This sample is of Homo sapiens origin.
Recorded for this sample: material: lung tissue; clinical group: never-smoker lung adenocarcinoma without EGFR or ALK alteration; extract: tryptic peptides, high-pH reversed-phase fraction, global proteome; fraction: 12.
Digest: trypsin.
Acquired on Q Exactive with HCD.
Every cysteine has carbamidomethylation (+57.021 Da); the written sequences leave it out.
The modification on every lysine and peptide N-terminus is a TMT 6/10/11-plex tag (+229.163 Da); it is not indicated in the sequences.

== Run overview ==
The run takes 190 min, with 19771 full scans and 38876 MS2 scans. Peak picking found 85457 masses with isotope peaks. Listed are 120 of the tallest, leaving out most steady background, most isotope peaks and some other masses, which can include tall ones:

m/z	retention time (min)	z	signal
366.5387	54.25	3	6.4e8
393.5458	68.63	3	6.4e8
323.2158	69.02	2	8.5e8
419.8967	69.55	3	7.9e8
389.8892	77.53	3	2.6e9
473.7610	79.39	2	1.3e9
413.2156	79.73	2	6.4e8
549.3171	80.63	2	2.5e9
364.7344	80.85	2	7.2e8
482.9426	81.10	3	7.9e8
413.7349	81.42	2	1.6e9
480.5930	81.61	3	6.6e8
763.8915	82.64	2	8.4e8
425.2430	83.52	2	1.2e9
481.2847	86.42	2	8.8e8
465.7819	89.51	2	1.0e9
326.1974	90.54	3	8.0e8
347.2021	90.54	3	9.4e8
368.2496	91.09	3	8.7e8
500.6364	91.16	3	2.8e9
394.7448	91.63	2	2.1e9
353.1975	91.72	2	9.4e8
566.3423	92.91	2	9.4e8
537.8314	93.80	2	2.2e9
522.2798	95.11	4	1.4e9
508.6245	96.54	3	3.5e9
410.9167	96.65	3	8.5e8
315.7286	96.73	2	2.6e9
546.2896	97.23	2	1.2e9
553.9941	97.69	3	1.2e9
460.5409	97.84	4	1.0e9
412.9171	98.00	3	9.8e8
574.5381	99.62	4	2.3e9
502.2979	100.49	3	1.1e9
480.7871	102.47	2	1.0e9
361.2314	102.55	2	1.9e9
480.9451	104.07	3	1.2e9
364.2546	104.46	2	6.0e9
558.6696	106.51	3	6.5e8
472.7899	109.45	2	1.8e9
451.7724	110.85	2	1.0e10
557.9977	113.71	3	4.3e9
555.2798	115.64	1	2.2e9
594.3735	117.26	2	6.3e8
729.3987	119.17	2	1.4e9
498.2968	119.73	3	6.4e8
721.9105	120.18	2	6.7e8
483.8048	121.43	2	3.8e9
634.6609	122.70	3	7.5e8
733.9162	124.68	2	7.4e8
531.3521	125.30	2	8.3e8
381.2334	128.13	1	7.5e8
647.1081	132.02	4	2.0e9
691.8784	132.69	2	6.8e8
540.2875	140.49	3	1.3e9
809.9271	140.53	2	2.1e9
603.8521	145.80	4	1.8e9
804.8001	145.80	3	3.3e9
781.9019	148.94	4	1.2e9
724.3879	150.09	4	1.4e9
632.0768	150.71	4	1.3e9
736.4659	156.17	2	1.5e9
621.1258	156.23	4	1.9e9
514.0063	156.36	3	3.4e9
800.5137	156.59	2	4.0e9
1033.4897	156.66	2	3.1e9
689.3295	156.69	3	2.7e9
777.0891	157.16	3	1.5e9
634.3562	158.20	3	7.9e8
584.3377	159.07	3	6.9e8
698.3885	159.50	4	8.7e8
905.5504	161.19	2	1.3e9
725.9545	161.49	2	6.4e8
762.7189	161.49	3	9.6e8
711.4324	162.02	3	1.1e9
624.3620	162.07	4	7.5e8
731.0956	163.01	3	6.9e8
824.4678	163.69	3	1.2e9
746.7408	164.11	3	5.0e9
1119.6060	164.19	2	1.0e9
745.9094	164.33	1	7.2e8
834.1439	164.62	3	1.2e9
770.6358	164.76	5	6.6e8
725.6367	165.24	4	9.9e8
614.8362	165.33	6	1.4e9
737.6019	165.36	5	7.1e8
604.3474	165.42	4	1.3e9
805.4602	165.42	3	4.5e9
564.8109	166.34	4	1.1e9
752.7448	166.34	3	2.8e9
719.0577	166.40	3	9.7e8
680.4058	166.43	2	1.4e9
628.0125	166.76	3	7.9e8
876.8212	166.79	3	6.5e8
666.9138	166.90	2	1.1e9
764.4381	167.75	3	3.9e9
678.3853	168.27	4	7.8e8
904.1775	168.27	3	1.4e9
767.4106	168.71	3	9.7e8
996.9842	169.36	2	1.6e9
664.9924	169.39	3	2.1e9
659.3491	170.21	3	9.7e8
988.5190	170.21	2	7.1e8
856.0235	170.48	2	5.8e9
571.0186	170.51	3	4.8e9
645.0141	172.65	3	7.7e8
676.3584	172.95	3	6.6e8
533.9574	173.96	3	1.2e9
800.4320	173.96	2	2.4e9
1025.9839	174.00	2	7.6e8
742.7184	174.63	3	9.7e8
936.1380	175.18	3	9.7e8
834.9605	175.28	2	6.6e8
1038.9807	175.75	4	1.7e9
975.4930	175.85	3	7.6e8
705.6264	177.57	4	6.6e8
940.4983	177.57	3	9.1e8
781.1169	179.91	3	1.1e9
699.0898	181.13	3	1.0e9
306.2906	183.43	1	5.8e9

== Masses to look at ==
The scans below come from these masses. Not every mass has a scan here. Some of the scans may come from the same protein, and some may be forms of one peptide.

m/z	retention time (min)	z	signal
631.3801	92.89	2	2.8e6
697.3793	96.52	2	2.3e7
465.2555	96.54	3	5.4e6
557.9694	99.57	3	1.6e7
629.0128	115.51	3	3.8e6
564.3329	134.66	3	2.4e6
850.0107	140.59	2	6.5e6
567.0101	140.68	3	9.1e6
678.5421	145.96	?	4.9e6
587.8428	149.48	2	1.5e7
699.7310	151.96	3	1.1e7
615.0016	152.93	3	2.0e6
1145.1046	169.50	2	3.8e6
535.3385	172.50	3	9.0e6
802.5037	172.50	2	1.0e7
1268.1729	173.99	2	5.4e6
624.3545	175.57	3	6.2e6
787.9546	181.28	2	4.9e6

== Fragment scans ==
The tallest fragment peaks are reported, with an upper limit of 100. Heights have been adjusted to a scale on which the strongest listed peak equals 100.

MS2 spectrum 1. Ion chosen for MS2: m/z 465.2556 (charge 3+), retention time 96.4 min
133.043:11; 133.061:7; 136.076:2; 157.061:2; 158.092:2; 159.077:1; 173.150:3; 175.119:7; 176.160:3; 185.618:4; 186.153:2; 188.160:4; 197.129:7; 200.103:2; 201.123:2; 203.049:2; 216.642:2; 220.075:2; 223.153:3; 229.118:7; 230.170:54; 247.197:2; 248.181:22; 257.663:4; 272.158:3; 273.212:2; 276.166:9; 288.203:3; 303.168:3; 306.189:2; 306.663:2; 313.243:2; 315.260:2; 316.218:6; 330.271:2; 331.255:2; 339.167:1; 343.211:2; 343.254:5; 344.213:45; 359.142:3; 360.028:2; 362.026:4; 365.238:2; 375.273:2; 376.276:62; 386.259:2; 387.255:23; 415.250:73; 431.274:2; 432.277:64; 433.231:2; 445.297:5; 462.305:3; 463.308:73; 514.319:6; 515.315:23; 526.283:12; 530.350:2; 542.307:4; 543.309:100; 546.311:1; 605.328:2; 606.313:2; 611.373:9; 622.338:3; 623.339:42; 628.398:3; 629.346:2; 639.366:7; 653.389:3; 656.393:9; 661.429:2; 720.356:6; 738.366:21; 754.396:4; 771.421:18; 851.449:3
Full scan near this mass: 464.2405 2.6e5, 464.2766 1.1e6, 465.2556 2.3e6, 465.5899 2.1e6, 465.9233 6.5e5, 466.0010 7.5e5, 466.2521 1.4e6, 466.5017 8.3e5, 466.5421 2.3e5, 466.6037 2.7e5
Best match: NAQLDCSK (99%)
Protein: Methionine adenosyltransferase 2 subunit beta (MAT2B, Q9NZL9)
Fragment matches:
  133.04 immonium C(cam)
  200.10 AQ internal
  201.12 LD-CO internal
  223.15 y2-H2O++
  229.12 LD internal
  230.17 cleaved tag
  303.17 y3-H2O++
  316.22 a1
  344.21 b1
  376.28 y1
  387.26 a2
  415.25 b2
  445.30 y2-H2O
  463.31 y2
  515.32 a3
  526.28 b3-NH3
  543.31 b3
  605.33 y3-H2O
  606.31 y3-NH3
  623.34 y3
  628.40 a4
  639.37 b4-NH3
  656.39 b4
  720.36 y4-H2O
  738.37 y4
  754.40 b5-NH3
  771.42 b5
  851.45 y5

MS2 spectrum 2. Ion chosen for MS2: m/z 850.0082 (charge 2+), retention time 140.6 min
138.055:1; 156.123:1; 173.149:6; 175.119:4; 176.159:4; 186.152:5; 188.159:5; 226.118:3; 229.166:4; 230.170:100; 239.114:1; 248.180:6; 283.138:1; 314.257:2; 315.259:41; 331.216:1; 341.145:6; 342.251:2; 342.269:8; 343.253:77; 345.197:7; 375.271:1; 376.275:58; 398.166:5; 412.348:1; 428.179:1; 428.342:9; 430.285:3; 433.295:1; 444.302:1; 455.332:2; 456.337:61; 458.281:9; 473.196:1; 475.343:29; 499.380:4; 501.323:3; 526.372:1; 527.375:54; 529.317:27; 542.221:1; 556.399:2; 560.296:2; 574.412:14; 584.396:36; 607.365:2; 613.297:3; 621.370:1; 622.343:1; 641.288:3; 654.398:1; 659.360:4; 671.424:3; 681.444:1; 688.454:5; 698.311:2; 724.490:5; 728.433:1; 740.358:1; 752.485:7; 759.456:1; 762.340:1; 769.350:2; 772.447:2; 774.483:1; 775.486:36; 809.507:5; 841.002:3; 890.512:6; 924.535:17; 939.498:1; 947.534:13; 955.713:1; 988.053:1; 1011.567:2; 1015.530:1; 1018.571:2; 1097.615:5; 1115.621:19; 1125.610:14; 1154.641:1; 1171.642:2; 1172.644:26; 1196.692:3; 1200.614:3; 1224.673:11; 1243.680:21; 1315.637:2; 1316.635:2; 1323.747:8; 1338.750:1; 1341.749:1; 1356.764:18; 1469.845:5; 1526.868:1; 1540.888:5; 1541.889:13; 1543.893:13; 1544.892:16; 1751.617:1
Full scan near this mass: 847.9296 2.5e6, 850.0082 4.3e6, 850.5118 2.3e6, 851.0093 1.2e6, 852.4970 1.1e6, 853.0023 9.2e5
Best match: ILAGPAGDSNVVK (99%)
Protein: von Willebrand factor (VWF, P04275)
Fragment matches:
  226.12 AGP internal
  230.17 cleaved tag
  283.14 GPAG internal
  315.26 a1
  341.15 PAGD internal
  343.25 b1
  376.28 y1
  428.18 PAGDS internal
  428.34 a2
  456.34 b2
  475.34 y2
  499.38 a3
  527.38 b3
  542.22 PAGDSN internal
  556.40 y3-H2O
  574.41 y3
  584.40 b4
  622.34 y11++
  671.42 y4-NH3
  681.44 b5
  688.45 y4
  724.49 a6
  752.49 b6
  775.49 y5
  809.51 b7
  841.00 p-H2O++
  890.51 y6
  924.54 b8
  947.53 y7
  1011.57 b9
  1018.57 y8
  1097.62 y9-H2O
  1115.62 y9
  1125.61 b10
  1154.64 y10-H2O
  1172.64 y10
  1224.67 b11
  1243.68 y11
  1323.75 b12
  1338.75 y12-H2O
  1356.76 y12
Apparently also in the isolation window: DLAPPSEPSESFQEHTVDGENQIVFTHR [z=4] - y1 175.12, b2 458.28, b3 529.32, y4 560.30, y5 659.36, y6 772.45, b7 939.50, y10 1200.61, y11 1315.64

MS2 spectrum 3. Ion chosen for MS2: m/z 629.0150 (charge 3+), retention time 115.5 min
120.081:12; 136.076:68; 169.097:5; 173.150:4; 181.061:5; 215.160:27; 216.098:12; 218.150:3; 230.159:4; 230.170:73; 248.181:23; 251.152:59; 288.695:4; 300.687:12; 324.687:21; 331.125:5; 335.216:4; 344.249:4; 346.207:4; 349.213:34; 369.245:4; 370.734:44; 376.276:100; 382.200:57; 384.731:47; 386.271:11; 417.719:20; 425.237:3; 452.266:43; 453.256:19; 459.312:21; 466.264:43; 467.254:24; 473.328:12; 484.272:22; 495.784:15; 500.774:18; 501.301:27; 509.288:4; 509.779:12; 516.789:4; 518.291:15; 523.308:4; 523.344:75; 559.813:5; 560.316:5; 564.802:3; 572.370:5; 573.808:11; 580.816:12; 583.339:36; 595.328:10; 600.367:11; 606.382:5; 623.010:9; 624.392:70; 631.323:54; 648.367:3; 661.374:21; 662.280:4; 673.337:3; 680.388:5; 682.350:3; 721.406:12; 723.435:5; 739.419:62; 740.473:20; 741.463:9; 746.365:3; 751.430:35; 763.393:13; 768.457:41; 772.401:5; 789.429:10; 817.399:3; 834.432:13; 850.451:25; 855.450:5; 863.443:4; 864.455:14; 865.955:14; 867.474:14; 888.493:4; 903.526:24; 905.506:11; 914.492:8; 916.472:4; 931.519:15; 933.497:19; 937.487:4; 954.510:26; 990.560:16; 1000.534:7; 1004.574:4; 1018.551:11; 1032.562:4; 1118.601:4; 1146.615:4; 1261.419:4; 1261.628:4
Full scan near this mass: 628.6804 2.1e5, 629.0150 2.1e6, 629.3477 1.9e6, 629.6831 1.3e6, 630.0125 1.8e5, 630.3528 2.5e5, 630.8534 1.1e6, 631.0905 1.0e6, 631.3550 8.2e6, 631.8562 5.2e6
Best match: RDVPAYSQDTFK (99%)
Protein: Dolichyl-diphosphooligosaccharide--protein glycosyltransferase subunit 1 (RPN1, P04843)
Fragment matches:
  120.08 immonium F
  136.08 immonium Y
  169.10 PA internal
  216.10 SQ internal
  230.17 cleaved tag
  251.15 b2++
  300.69 b3++
  331.13 SQD internal
  349.21 b4++
  376.28 y1
  384.73 b5++
  386.27 b1
  425.24 y5-H2O++
  466.26 b6++
  484.27 b2-NH3
  500.77 b7-H2O++
  501.30 b2
  509.78 b7++
  523.34 y2
  564.80 b8-H2O++
  572.37 a3
  573.81 b8++
  583.34 b3-NH3
  600.37 b3
  606.38 y3-H2O
  623.01 p-H2O+++
  624.39 y3
  631.32 b9++
  662.28 PAYSQD internal
  673.34 b10-NH3++
  680.39 b4-NH3
  721.41 y4-H2O
  739.42 y4
  751.43 b5-NH3
  768.46 b5
  850.45 y5-NH3
  867.47 y5
  903.53 a6
  914.49 b6-NH3
  931.52 b6
  937.49 y6-NH3
  954.51 y6
  990.56 a7
  1000.53 b7-H2O
  1018.55 b7
  1146.62 b8
  1261.63 b9

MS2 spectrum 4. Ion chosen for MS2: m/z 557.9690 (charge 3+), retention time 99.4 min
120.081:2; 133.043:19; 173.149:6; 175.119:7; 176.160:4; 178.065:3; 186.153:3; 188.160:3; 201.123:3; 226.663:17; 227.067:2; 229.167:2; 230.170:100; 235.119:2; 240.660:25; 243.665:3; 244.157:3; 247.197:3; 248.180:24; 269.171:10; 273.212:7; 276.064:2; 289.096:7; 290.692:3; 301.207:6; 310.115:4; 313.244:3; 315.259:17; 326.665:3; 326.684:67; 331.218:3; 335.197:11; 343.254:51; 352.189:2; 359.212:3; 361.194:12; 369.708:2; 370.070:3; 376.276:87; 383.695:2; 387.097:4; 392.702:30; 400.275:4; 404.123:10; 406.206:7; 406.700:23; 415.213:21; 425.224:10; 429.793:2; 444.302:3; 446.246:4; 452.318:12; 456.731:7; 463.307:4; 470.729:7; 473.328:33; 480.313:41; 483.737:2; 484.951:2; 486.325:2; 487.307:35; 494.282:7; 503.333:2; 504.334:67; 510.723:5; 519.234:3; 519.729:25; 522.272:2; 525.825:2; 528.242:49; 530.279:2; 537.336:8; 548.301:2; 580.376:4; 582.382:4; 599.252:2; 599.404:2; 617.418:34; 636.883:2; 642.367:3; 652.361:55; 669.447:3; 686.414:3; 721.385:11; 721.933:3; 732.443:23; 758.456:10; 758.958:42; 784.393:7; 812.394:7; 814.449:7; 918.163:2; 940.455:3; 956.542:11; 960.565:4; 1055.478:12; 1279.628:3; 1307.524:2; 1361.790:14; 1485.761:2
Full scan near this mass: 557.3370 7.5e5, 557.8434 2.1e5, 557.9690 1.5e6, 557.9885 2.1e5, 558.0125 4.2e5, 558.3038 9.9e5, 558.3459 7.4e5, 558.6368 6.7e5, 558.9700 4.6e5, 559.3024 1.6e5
Best match: LHGDCQDLQK (99%)
Protein: von Willebrand factor (VWF, P04275)
Fragment matches:
  133.04 immonium C(cam)
  230.17 cleaved tag
  240.66 b2++
  244.16 y2-NH3++
  269.17 b3++
  276.06 DC internal
  289.10 CQ internal
  310.12 HGD internal
  315.26 a1
  326.68 b4++
  343.25 b1
  376.28 y1
  404.12 DCQ internal
  406.70 b5++
  452.32 a2
  470.73 b6++
  480.31 b2
  486.33 y2-H2O
  487.31 y2-NH3
  504.33 y2
  519.23 b7-H2O++
  519.73 b7-NH3++
  528.24 b7++
  537.34 b3
  599.40 y3-H2O
  617.42 y3
  652.36 b4
  732.44 y4
  784.39 a5
  812.39 b5
  940.46 b6
  1055.48 b7

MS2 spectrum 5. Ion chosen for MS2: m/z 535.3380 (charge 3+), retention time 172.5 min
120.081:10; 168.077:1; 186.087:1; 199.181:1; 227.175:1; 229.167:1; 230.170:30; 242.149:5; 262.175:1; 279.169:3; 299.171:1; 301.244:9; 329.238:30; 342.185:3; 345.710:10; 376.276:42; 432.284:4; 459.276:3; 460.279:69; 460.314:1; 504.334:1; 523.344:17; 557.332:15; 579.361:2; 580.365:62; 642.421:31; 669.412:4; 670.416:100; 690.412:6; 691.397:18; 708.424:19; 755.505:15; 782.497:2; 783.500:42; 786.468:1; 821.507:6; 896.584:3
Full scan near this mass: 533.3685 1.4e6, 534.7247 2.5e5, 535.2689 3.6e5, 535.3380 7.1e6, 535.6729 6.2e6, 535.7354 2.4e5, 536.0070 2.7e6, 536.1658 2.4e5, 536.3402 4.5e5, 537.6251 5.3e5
Best match: VMPLIIQGFK (99%)
Protein: Selenide, water dikinase 1 (SEPHS1, P49903)
Fragment matches:
  120.08 immonium F
  186.09 QG internal
  199.18 LI-CO internal
  227.18 LI internal
  230.17 cleaved tag
  242.15 IQ internal
  262.18 y2++
  299.17 IQG internal
  301.24 a1
  329.24 b1
  342.19 MPL internal
  376.28 y1
  432.28 a2
  460.28 b2
  523.34 y2
  557.33 b3
  580.37 y3
  642.42 a4
  670.42 b4
  690.41 y4-H2O
  691.40 y4-NH3
  708.42 y4
  755.51 a5
  783.50 b5
  821.51 y5
  896.58 b6

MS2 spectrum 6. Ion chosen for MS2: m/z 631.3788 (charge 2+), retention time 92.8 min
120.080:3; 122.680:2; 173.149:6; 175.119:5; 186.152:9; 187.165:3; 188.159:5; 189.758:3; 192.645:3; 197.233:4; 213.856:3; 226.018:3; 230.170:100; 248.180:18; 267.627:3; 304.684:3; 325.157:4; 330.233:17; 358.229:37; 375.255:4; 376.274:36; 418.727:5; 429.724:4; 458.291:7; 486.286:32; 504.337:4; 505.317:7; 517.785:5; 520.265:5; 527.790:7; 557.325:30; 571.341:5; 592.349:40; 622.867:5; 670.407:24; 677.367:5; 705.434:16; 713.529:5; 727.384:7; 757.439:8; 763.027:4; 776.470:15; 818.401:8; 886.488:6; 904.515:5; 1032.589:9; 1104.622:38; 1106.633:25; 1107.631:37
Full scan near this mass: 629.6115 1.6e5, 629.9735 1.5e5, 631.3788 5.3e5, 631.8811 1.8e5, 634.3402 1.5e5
Best match: QQAISEK (99%)
Protein: RNA polymerase II-associated protein 3 (RPAP3, Q9H6T3)
Fragment matches:
  230.17 cleaved tag
  330.23 a1
  358.23 b1
  376.27 y1
  458.29 a2
  486.29 b2
  505.32 y2
  557.33 b3
  592.35 y3
  622.87 p-NH3++
  670.41 b4
  705.43 y4
  757.44 b5
  776.47 y5
  886.49 b6

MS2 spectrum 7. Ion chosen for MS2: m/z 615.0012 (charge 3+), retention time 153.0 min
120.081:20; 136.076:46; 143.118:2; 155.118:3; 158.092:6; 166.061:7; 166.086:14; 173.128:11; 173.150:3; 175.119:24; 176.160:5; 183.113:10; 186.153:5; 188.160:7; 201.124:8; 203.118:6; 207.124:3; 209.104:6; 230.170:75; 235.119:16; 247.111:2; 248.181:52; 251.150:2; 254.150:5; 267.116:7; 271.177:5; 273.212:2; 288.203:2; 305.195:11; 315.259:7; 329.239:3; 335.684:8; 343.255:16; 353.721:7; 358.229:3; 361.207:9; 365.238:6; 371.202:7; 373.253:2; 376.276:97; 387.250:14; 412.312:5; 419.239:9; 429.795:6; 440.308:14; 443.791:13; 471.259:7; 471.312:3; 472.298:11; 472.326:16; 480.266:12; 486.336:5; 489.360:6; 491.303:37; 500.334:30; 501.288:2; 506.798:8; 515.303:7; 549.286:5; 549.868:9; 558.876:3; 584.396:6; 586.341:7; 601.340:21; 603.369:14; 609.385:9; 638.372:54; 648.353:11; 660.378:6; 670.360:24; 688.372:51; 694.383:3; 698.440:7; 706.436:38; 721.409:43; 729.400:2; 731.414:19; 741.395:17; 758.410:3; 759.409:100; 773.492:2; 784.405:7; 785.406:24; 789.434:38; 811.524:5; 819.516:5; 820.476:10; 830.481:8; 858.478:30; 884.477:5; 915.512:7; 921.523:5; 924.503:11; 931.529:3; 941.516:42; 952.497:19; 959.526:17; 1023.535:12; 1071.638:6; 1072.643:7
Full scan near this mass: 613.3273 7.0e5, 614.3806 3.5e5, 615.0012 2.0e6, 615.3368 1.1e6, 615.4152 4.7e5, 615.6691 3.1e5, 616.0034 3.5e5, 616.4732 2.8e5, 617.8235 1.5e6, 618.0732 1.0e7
Best match: LEESAVTVM(+15.99)FDK (99%)
Protein: Methionine adenosyltransferase 2 subunit beta (MAT2B, Q9NZL9)
Fragment matches:
  120.08 immonium F
  230.17 cleaved tag
  315.26 a1
  343.26 b1
  376.28 y1
  472.30 b2
  491.30 y2
  601.34 b3
  638.37 y3
  660.38 a4
  670.36 b4-H2O
  688.37 b4
  721.41 y4-CH4SO
  731.41 a5
  741.40 b5-H2O
  759.41 b5
  785.41 y4
  820.48 y5-CH4SO
  830.48 a6
  858.48 b6
  884.48 y5
  921.52 y6-CH4SO
  931.53 a7
  941.52 b7-H2O
  959.53 b7

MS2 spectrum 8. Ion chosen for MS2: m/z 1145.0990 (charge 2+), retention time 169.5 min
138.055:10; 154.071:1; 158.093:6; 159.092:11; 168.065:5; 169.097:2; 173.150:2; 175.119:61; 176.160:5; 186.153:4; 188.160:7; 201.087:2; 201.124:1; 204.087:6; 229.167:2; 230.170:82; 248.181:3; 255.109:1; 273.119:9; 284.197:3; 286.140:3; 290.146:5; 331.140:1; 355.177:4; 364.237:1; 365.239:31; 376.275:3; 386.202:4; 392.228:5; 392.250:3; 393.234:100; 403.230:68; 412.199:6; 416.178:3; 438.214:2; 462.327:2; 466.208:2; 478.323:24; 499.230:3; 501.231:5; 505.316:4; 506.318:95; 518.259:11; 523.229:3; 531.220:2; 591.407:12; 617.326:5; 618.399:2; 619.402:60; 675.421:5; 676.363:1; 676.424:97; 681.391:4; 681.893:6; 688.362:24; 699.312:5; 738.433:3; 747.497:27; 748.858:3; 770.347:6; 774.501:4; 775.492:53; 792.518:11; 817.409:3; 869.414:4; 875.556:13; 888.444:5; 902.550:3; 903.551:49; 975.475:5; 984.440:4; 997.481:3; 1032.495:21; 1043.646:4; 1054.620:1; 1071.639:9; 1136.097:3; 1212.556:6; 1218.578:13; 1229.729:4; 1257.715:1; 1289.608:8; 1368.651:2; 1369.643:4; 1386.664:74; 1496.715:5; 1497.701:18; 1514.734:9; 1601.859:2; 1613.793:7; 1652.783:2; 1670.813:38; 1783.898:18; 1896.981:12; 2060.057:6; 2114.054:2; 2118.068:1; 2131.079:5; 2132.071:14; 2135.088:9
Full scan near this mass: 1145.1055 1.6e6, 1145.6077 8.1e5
Best match: YLLGVQPAWGSAEAVDIDR (90%)
Protein: Mitochondrial-processing peptidase subunit alpha (PMPCA, Q10713)
Fragment matches:
  158.09 y1-NH3
  159.09 immonium W
  169.10 PA internal
  175.12 y1
  201.09 AE internal
  230.17 cleaved tag
  273.12 y2-NH3
  284.20 LLG internal
  286.14 AVD internal
  290.15 y2
  331.14 WGS internal
  355.18 PAW internal
  365.24 a1
  386.20 y3-NH3
  393.23 b1
  403.23 y3
  412.20 PAWG internal
  478.32 a2
  499.23 PAWGS internal
  501.23 y4-NH3
  506.32 b2
  518.26 y4
  591.41 a3
  617.33 y5
  619.40 b3
  676.42 b4
  688.36 y6
  747.50 a5
  748.86 y14-H2O++
  775.49 b5
  817.41 y7
  875.56 a6
  888.44 y8
  903.55 b6
  975.48 y9
  1032.50 y10
  1043.65 a8
  1054.62 b8-NH3
  1071.64 b8
  1136.10 p-H2O++
  1218.58 y11
  1229.73 a9
  1257.72 b9
  1289.61 y12
  1368.65 y13-H2O
  1369.64 y13-NH3
  1386.66 y13
  1496.72 y14-H2O
  1497.70 y14-NH3
  1514.73 y14
  1601.86 b13
  1613.79 y15
  1670.81 y16
  1783.90 y17
  1896.98 y18

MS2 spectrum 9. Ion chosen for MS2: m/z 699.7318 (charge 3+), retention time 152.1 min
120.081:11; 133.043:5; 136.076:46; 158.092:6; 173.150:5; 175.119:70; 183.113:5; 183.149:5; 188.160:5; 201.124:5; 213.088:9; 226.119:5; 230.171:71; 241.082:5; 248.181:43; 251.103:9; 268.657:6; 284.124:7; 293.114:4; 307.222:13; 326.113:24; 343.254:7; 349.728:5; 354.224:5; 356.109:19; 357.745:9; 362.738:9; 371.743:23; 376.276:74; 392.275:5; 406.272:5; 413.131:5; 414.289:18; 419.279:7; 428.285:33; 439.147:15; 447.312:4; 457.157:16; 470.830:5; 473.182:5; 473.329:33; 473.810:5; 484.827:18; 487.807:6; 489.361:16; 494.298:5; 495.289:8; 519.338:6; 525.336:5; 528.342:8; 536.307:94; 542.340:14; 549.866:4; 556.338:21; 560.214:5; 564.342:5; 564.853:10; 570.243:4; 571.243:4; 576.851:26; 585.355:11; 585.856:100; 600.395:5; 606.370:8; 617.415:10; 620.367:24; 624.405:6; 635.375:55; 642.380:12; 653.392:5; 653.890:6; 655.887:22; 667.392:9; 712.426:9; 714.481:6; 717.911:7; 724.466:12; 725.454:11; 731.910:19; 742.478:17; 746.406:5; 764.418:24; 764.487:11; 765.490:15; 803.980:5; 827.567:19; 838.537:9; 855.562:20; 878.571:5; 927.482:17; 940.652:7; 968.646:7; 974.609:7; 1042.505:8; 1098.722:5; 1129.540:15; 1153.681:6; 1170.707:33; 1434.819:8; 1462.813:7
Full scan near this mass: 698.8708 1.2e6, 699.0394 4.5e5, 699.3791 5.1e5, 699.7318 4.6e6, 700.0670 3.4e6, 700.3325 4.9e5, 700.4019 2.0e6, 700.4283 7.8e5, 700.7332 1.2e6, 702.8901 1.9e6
Best match: RGVVTLLSDYEVCK (99%)
Protein: mRNA turnover protein 4 homolog (MRTO4, Q9UKD2)
Fragment matches:
  133.04 immonium C(cam)
  136.08 immonium Y
  183.11 VT-H2O internal
  201.12 VT internal
  230.17 cleaved tag
  268.66 y2++
  293.11 YE internal
  362.74 b5-H2O++
  371.74 b5++
  376.28 y1
  419.28 b6-H2O++
  428.29 b6++
  484.83 b7++
  519.34 b8-H2O++
  525.34 b3-NH3
  528.34 b8++
  536.31 y2
  576.85 b9-H2O++
  585.86 b9++
  624.41 b4-NH3
  635.38 y3
  667.39 b10++
  714.48 a5
  724.47 b5-H2O
  725.45 b5-NH3
  731.91 b11++
  742.48 b5
  746.41 y4-H2O
  764.42 y4
  827.57 a6
  838.54 b6-NH3
  855.56 b6
  927.48 y5
  940.65 a7
  968.65 b7
  1042.51 y6
  1129.54 y7
  1153.68 b9-NH3
  1170.71 b9
  1434.82 a11
  1462.81 b11

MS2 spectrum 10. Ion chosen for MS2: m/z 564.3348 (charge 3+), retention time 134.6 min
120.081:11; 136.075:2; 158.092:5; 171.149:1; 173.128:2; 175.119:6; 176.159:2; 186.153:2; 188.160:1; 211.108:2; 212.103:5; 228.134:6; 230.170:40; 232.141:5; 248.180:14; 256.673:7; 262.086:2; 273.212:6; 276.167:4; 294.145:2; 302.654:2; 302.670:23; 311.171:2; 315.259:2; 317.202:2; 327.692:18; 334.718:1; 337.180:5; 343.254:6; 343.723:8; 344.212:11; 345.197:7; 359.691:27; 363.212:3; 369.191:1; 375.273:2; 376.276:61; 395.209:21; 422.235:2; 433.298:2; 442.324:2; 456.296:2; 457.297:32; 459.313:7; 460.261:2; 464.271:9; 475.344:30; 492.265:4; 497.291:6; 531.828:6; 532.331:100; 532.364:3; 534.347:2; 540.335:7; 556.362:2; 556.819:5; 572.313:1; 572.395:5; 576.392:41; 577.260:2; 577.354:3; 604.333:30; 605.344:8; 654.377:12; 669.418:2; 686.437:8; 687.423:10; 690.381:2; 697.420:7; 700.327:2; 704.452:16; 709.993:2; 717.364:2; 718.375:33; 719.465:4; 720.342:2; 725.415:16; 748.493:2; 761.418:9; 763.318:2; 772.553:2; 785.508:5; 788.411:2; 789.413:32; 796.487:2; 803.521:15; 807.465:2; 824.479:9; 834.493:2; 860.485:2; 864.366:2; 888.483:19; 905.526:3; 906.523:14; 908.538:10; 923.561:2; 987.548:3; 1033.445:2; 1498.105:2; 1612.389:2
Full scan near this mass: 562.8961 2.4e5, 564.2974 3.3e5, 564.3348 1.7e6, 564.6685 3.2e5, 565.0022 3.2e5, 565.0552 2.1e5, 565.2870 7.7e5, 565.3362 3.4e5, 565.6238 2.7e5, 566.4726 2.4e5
Best match: NLM(+15.99)NAVVQTVK (99%)
Protein: Catenin alpha-1 (CTNNA1, P35221) (or a close relative)
Fragment matches:
  230.17 cleaved tag
  343.72 y4-H2O++
  344.21 b1
  376.28 y1
  457.30 b2
  475.34 y2
  540.34 b3-CH4SO
  576.39 y3
  604.33 b3
  654.38 b4-CH4SO
  686.44 y4-H2O
  687.42 y4-NH3
  690.38 a4
  704.45 y4
  718.38 b4
  725.42 b5-CH4SO
  761.42 a5
  785.51 y5-H2O
  789.41 b5
  803.52 y5
  824.48 b6-CH4SO
  860.49 a6
  888.48 b6
  987.55 b7

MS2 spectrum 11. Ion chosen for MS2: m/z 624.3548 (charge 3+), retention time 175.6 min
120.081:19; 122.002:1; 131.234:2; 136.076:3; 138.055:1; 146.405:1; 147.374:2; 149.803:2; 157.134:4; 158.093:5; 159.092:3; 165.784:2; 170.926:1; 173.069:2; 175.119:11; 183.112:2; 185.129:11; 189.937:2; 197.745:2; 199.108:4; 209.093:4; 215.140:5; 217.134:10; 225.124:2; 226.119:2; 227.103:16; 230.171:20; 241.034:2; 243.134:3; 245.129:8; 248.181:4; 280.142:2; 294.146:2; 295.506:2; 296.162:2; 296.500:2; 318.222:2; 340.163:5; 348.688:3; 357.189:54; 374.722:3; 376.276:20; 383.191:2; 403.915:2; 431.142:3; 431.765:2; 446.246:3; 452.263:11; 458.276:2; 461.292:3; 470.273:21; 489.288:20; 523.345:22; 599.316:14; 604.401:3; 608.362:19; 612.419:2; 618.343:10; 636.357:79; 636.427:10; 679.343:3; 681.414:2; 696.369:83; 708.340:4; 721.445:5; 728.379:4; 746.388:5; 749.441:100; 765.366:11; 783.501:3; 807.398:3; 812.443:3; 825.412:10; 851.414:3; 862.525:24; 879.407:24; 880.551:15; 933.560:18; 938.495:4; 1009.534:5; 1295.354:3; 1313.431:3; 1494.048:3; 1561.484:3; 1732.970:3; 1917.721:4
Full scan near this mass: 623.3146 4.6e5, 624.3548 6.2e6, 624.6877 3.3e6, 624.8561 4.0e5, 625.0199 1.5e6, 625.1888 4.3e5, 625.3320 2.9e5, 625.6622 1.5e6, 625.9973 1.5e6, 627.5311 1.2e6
Best match: ATSFLLALEPELE(-18.01)AR (90%)
Protein: Dolichyl-diphosphooligosaccharide--protein glycosyltransferase subunit 1 (RPN1, P04843)
Fragment matches:
  120.08 immonium F
  157.13 LA-CO internal
  158.09 y1-NH3
  175.12 y1
  185.13 LA internal
  199.11 EP-CO internal
  209.09 EP-H2O internal
  215.14 LE-CO internal
  225.12 LE(-18.01) internal
  227.10 EP internal
  230.17 cleaved tag
  243.13 LE internal
  296.16 LE(-18.01)A internal
  340.16 y3-NH3
  348.69 y6++
  357.19 y3
  452.26 y4-H2O
  461.29 a3
  470.27 y4
  489.29 b3
  599.32 y5
  608.36 a4
  636.36 b4
  679.34 y6-NH3
  696.37 y6
  721.45 a5
  749.44 b5
  807.40 y7-H2O
  825.41 y7
  862.53 b6
  933.56 b7
  938.50 y8
  1009.53 y9

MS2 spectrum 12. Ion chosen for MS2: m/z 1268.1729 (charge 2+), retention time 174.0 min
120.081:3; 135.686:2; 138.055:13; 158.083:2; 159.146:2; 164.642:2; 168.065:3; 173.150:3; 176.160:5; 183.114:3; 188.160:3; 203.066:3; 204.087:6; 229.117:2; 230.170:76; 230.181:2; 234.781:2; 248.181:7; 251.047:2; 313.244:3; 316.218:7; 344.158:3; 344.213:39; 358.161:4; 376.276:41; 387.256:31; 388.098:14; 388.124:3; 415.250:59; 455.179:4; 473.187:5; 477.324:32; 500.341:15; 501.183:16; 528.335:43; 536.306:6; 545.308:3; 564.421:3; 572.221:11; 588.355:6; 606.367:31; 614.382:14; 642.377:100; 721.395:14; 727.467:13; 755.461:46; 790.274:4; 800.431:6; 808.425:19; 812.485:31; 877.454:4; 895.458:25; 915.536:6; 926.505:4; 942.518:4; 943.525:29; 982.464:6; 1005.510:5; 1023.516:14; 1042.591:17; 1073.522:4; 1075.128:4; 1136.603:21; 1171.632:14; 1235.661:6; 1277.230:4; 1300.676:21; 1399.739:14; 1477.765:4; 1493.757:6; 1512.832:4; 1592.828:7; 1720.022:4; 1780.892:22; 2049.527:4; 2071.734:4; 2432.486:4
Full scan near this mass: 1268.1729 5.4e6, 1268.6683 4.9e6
Best match: NALNIGMVEEVLQSSDETK (99%)
Protein: Ethylmalonyl-CoA decarboxylase (ECHDC1, Q9NTX5)
Fragment matches:
  203.07 SD internal
  229.12 VE internal
  230.17 cleaved tag
  316.22 a1
  344.21 b1
  358.16 VEE internal
  376.28 y1
  387.26 a2
  415.25 b2
  477.32 y2
  500.34 a3
  528.34 b3
  588.36 y3-H2O
  606.37 y3
  614.38 a4
  642.38 b4
  721.40 y4
  727.47 a5
  755.46 b5
  808.43 y5
  812.49 b6
  877.45 y6-H2O
  895.46 y6
  926.51 b7-NH3
  943.53 b7
  1005.51 y7-H2O
  1023.52 y7
  1042.59 b8
  1136.60 y8
  1171.63 b9
  1235.66 y9
  1300.68 b10
  1399.74 b11
  1493.76 y11
  1512.83 b12
  1592.83 y12
  1780.89 y14

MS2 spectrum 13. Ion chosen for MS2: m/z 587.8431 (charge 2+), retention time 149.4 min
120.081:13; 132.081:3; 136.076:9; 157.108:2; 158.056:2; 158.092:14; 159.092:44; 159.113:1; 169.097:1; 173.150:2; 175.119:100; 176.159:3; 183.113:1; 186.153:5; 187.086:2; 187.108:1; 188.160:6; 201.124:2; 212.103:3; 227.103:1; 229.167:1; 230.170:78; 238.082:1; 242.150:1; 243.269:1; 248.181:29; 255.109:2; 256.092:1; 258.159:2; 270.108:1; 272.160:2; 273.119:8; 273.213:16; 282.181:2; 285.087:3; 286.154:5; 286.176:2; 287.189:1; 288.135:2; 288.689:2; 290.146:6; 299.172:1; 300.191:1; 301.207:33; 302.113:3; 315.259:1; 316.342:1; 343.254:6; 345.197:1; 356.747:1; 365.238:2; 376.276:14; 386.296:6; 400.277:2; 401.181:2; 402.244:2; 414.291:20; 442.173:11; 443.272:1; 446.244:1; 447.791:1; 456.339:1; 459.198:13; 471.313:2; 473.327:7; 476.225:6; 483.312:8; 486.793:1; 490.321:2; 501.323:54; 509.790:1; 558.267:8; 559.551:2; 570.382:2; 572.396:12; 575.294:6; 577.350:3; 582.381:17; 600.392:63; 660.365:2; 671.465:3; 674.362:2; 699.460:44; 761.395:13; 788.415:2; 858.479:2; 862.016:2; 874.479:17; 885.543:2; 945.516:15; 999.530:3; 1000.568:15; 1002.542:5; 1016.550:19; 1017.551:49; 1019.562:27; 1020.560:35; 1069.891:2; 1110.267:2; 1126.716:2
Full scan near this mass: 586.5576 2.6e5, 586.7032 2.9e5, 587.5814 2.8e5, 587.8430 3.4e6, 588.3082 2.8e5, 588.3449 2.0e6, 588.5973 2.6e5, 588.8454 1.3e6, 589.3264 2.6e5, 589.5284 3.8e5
Best match: ALSVVWDR (99%)
Protein: von Willebrand factor (VWF, P04275)
Fragment matches:
  157.11 y1-H2O
  158.09 y1-NH3
  159.09 immonium W
  159.11 SV-CO internal
  169.10 SV-H2O internal
  175.12 y1
  183.11 LS-H2O internal
  187.11 SV internal
  201.12 LS internal
  230.17 cleaved tag
  258.16 VW-CO internal
  273.12 y2-NH3
  273.21 a1
  282.18 LSV-H2O internal
  286.15 VW internal
  286.18 SVV internal
  290.15 y2
  300.19 LSV internal
  301.21 b1
  302.11 WD internal
  386.30 a2
  401.18 VWD internal
  414.29 b2
  459.20 y3-NH3
  473.33 a3
  476.23 y3
  483.31 b3-H2O
  501.32 b3
  558.27 y4-NH3
  572.40 a4
  575.29 y4
  582.38 b4-H2O
  600.39 b4
  671.47 a5
  674.36 y5
  699.46 b5
  761.40 y6
  874.48 y7
  885.54 b6
  1000.57 b7

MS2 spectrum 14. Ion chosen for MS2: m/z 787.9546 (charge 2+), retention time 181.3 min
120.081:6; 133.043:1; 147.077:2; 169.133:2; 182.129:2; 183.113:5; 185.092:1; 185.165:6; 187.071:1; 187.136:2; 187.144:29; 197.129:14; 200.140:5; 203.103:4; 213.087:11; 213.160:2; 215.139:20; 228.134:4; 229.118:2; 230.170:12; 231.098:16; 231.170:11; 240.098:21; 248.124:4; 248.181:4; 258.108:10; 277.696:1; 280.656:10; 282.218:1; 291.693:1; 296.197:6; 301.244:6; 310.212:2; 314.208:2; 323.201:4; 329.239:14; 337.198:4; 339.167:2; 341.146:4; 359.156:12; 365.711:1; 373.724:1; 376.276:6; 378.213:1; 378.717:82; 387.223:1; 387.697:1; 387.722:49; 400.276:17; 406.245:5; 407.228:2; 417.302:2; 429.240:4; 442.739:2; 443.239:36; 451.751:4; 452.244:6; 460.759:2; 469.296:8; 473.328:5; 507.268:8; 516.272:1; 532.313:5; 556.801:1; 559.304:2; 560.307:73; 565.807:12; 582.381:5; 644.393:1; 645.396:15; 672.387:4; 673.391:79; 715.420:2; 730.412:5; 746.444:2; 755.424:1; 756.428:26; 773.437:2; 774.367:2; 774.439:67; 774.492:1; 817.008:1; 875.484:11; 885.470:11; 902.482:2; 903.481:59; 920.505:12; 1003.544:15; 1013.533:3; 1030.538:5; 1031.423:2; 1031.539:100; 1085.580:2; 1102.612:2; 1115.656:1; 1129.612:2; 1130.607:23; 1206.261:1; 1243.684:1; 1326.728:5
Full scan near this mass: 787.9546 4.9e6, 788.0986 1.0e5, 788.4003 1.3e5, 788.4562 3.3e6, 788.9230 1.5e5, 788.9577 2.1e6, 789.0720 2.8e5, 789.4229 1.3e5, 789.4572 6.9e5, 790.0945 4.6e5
Best match: VACITEQVLTLV (99%)
Protein: Dolichyl-diphosphooligosaccharide--protein glycosyltransferase subunit 1 (RPN1, P04843)
Fragment matches:
  133.04 immonium C(cam)
  187.14 IT-CO internal
  197.13 IT-H2O internal
  200.14 QV-CO internal
  203.10 TE-CO internal
  213.09 TE-H2O internal
  213.16 y2-H2O
  215.14 IT internal
  228.13 QV internal
  230.17 cleaved tag
  231.10 TE internal
  231.17 y2
  240.10 EQ-H2O internal
  258.11 EQ internal
  301.24 a1
  314.21 y3-H2O
  329.24 b1
  341.15 TEQ-H2O internal
  359.16 TEQ internal
  400.28 b2
  532.31 a3
  560.31 b3
  645.40 a4
  673.39 b4
  746.44 a5
  756.43 b5-H2O
  774.44 b5
  875.48 a6
  885.47 b6-H2O
  903.48 b6
  1003.54 a7
  1013.53 b7-H2O
  1031.54 b7
  1102.61 a8
  1130.61 b8
  1243.68 b9
  1326.73 b10-H2O

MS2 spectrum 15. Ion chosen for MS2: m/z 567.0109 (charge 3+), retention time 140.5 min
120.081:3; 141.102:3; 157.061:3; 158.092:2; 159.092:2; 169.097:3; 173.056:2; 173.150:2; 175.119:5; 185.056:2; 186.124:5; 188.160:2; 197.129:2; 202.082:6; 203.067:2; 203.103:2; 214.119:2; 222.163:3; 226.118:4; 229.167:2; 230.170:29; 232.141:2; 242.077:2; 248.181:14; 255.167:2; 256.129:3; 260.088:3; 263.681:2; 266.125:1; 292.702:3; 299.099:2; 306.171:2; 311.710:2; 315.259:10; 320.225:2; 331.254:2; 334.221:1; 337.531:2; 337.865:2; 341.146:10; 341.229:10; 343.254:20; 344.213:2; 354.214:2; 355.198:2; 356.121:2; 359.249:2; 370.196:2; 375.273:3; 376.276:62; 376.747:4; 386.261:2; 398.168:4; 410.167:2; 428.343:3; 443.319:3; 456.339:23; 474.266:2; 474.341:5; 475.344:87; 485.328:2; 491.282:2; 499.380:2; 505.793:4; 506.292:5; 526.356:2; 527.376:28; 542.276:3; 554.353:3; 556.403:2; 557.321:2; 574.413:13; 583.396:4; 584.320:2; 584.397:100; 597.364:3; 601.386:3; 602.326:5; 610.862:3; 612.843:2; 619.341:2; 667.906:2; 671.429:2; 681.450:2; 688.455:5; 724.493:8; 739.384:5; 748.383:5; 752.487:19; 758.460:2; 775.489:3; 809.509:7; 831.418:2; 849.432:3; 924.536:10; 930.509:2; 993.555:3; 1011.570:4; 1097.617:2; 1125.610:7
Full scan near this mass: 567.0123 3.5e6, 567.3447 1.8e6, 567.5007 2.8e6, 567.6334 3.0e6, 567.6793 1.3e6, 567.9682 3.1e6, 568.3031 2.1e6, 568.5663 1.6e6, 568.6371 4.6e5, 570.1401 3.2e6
Same neutral mass as scan 2, at another charge and at about the same time. The peaks in common include scan 2's b8, b9, b10, y1, y2, y3, y4 and y5.
Best match: ILAGPAGDSNVVK (99%)
Protein: von Willebrand factor (VWF, P04275)
Fragment matches:
  141.10 PA-CO internal
  169.10 PA internal
  173.06 GD internal
  185.06 DS-H2O internal
  186.12 NV-CO internal
  202.08 SN internal
  203.07 DS internal
  214.12 NV internal
  226.12 AGP internal
  230.17 cleaved tag
  242.08 GDS-H2O internal
  260.09 GDS internal
  315.26 a1
  341.15 PAGD internal
  343.25 b1
  359.25 y1-NH3
  376.28 y1
  428.34 a2
  456.34 b2
  475.34 y2
  499.38 a3
  527.38 b3
  556.40 y3-H2O
  574.41 y3
  584.40 b4
  671.43 y4-NH3
  681.45 b5
  688.46 y4
  724.49 a6
  752.49 b6
  758.46 y5-NH3
  775.49 y5
  809.51 b7
  924.54 b8
  930.51 y7-NH3
  993.56 b9-H2O
  1011.57 b9
  1097.62 y9-H2O
  1125.61 b10

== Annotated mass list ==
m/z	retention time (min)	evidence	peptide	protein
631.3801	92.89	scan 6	QQAISEK	RPAP3
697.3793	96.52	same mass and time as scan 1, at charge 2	NAQLDCSK	MAT2B
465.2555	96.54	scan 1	NAQLDCSK	MAT2B
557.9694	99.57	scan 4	LHGDCQDLQK	VWF
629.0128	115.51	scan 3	RDVPAYSQDTFK	RPN1
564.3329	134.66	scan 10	NLM(+15.99)NAVVQTVK	CTNNA1 (or a close relative)
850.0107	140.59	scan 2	ILAGPAGDSNVVK	VWF
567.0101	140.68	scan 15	ILAGPAGDSNVVK	VWF
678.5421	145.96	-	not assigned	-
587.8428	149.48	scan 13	ALSVVWDR	VWF
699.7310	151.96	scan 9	RGVVTLLSDYEVCK	MRTO4
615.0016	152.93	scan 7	LEESAVTVM(+15.99)FDK	MAT2B
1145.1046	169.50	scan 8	YLLGVQPAWGSAEAVDIDR	PMPCA
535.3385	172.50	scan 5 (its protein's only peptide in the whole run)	VMPLIIQGFK	SEPHS1 (rests on one peptide)
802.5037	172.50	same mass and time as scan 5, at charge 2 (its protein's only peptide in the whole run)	VMPLIIQGFK	SEPHS1 (rests on one peptide)
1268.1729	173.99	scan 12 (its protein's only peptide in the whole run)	NALNIGMVEEVLQSSDETK	ECHDC1 (rests on one peptide)
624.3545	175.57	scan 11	ATSFLLALEPELE(-18.01)AR	RPN1
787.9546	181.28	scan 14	VACITEQVLTLV	RPN1

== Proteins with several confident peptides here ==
- Scans 1 and 7: 2 peptides of Methionine adenosyltransferase 2 subunit beta (MAT2B, Q9NZL9). These scans cover residues 192-203 and 292-299 of its 334 residues.
- Scans 2, 4, 13 and 15: 3 peptides of von Willebrand factor (VWF, P04275). These scans cover residues 555-564, 969-976 and 1838-1850 of its 2813 residues.
- Scans 3, 11 and 14: 3 peptides of Dolichyl-diphosphooligosaccharide--protein glycosyltransferase subunit 1 (RPN1, P04843). These scans cover residues 66-80, 204-215 and 475-486 of its 607 residues.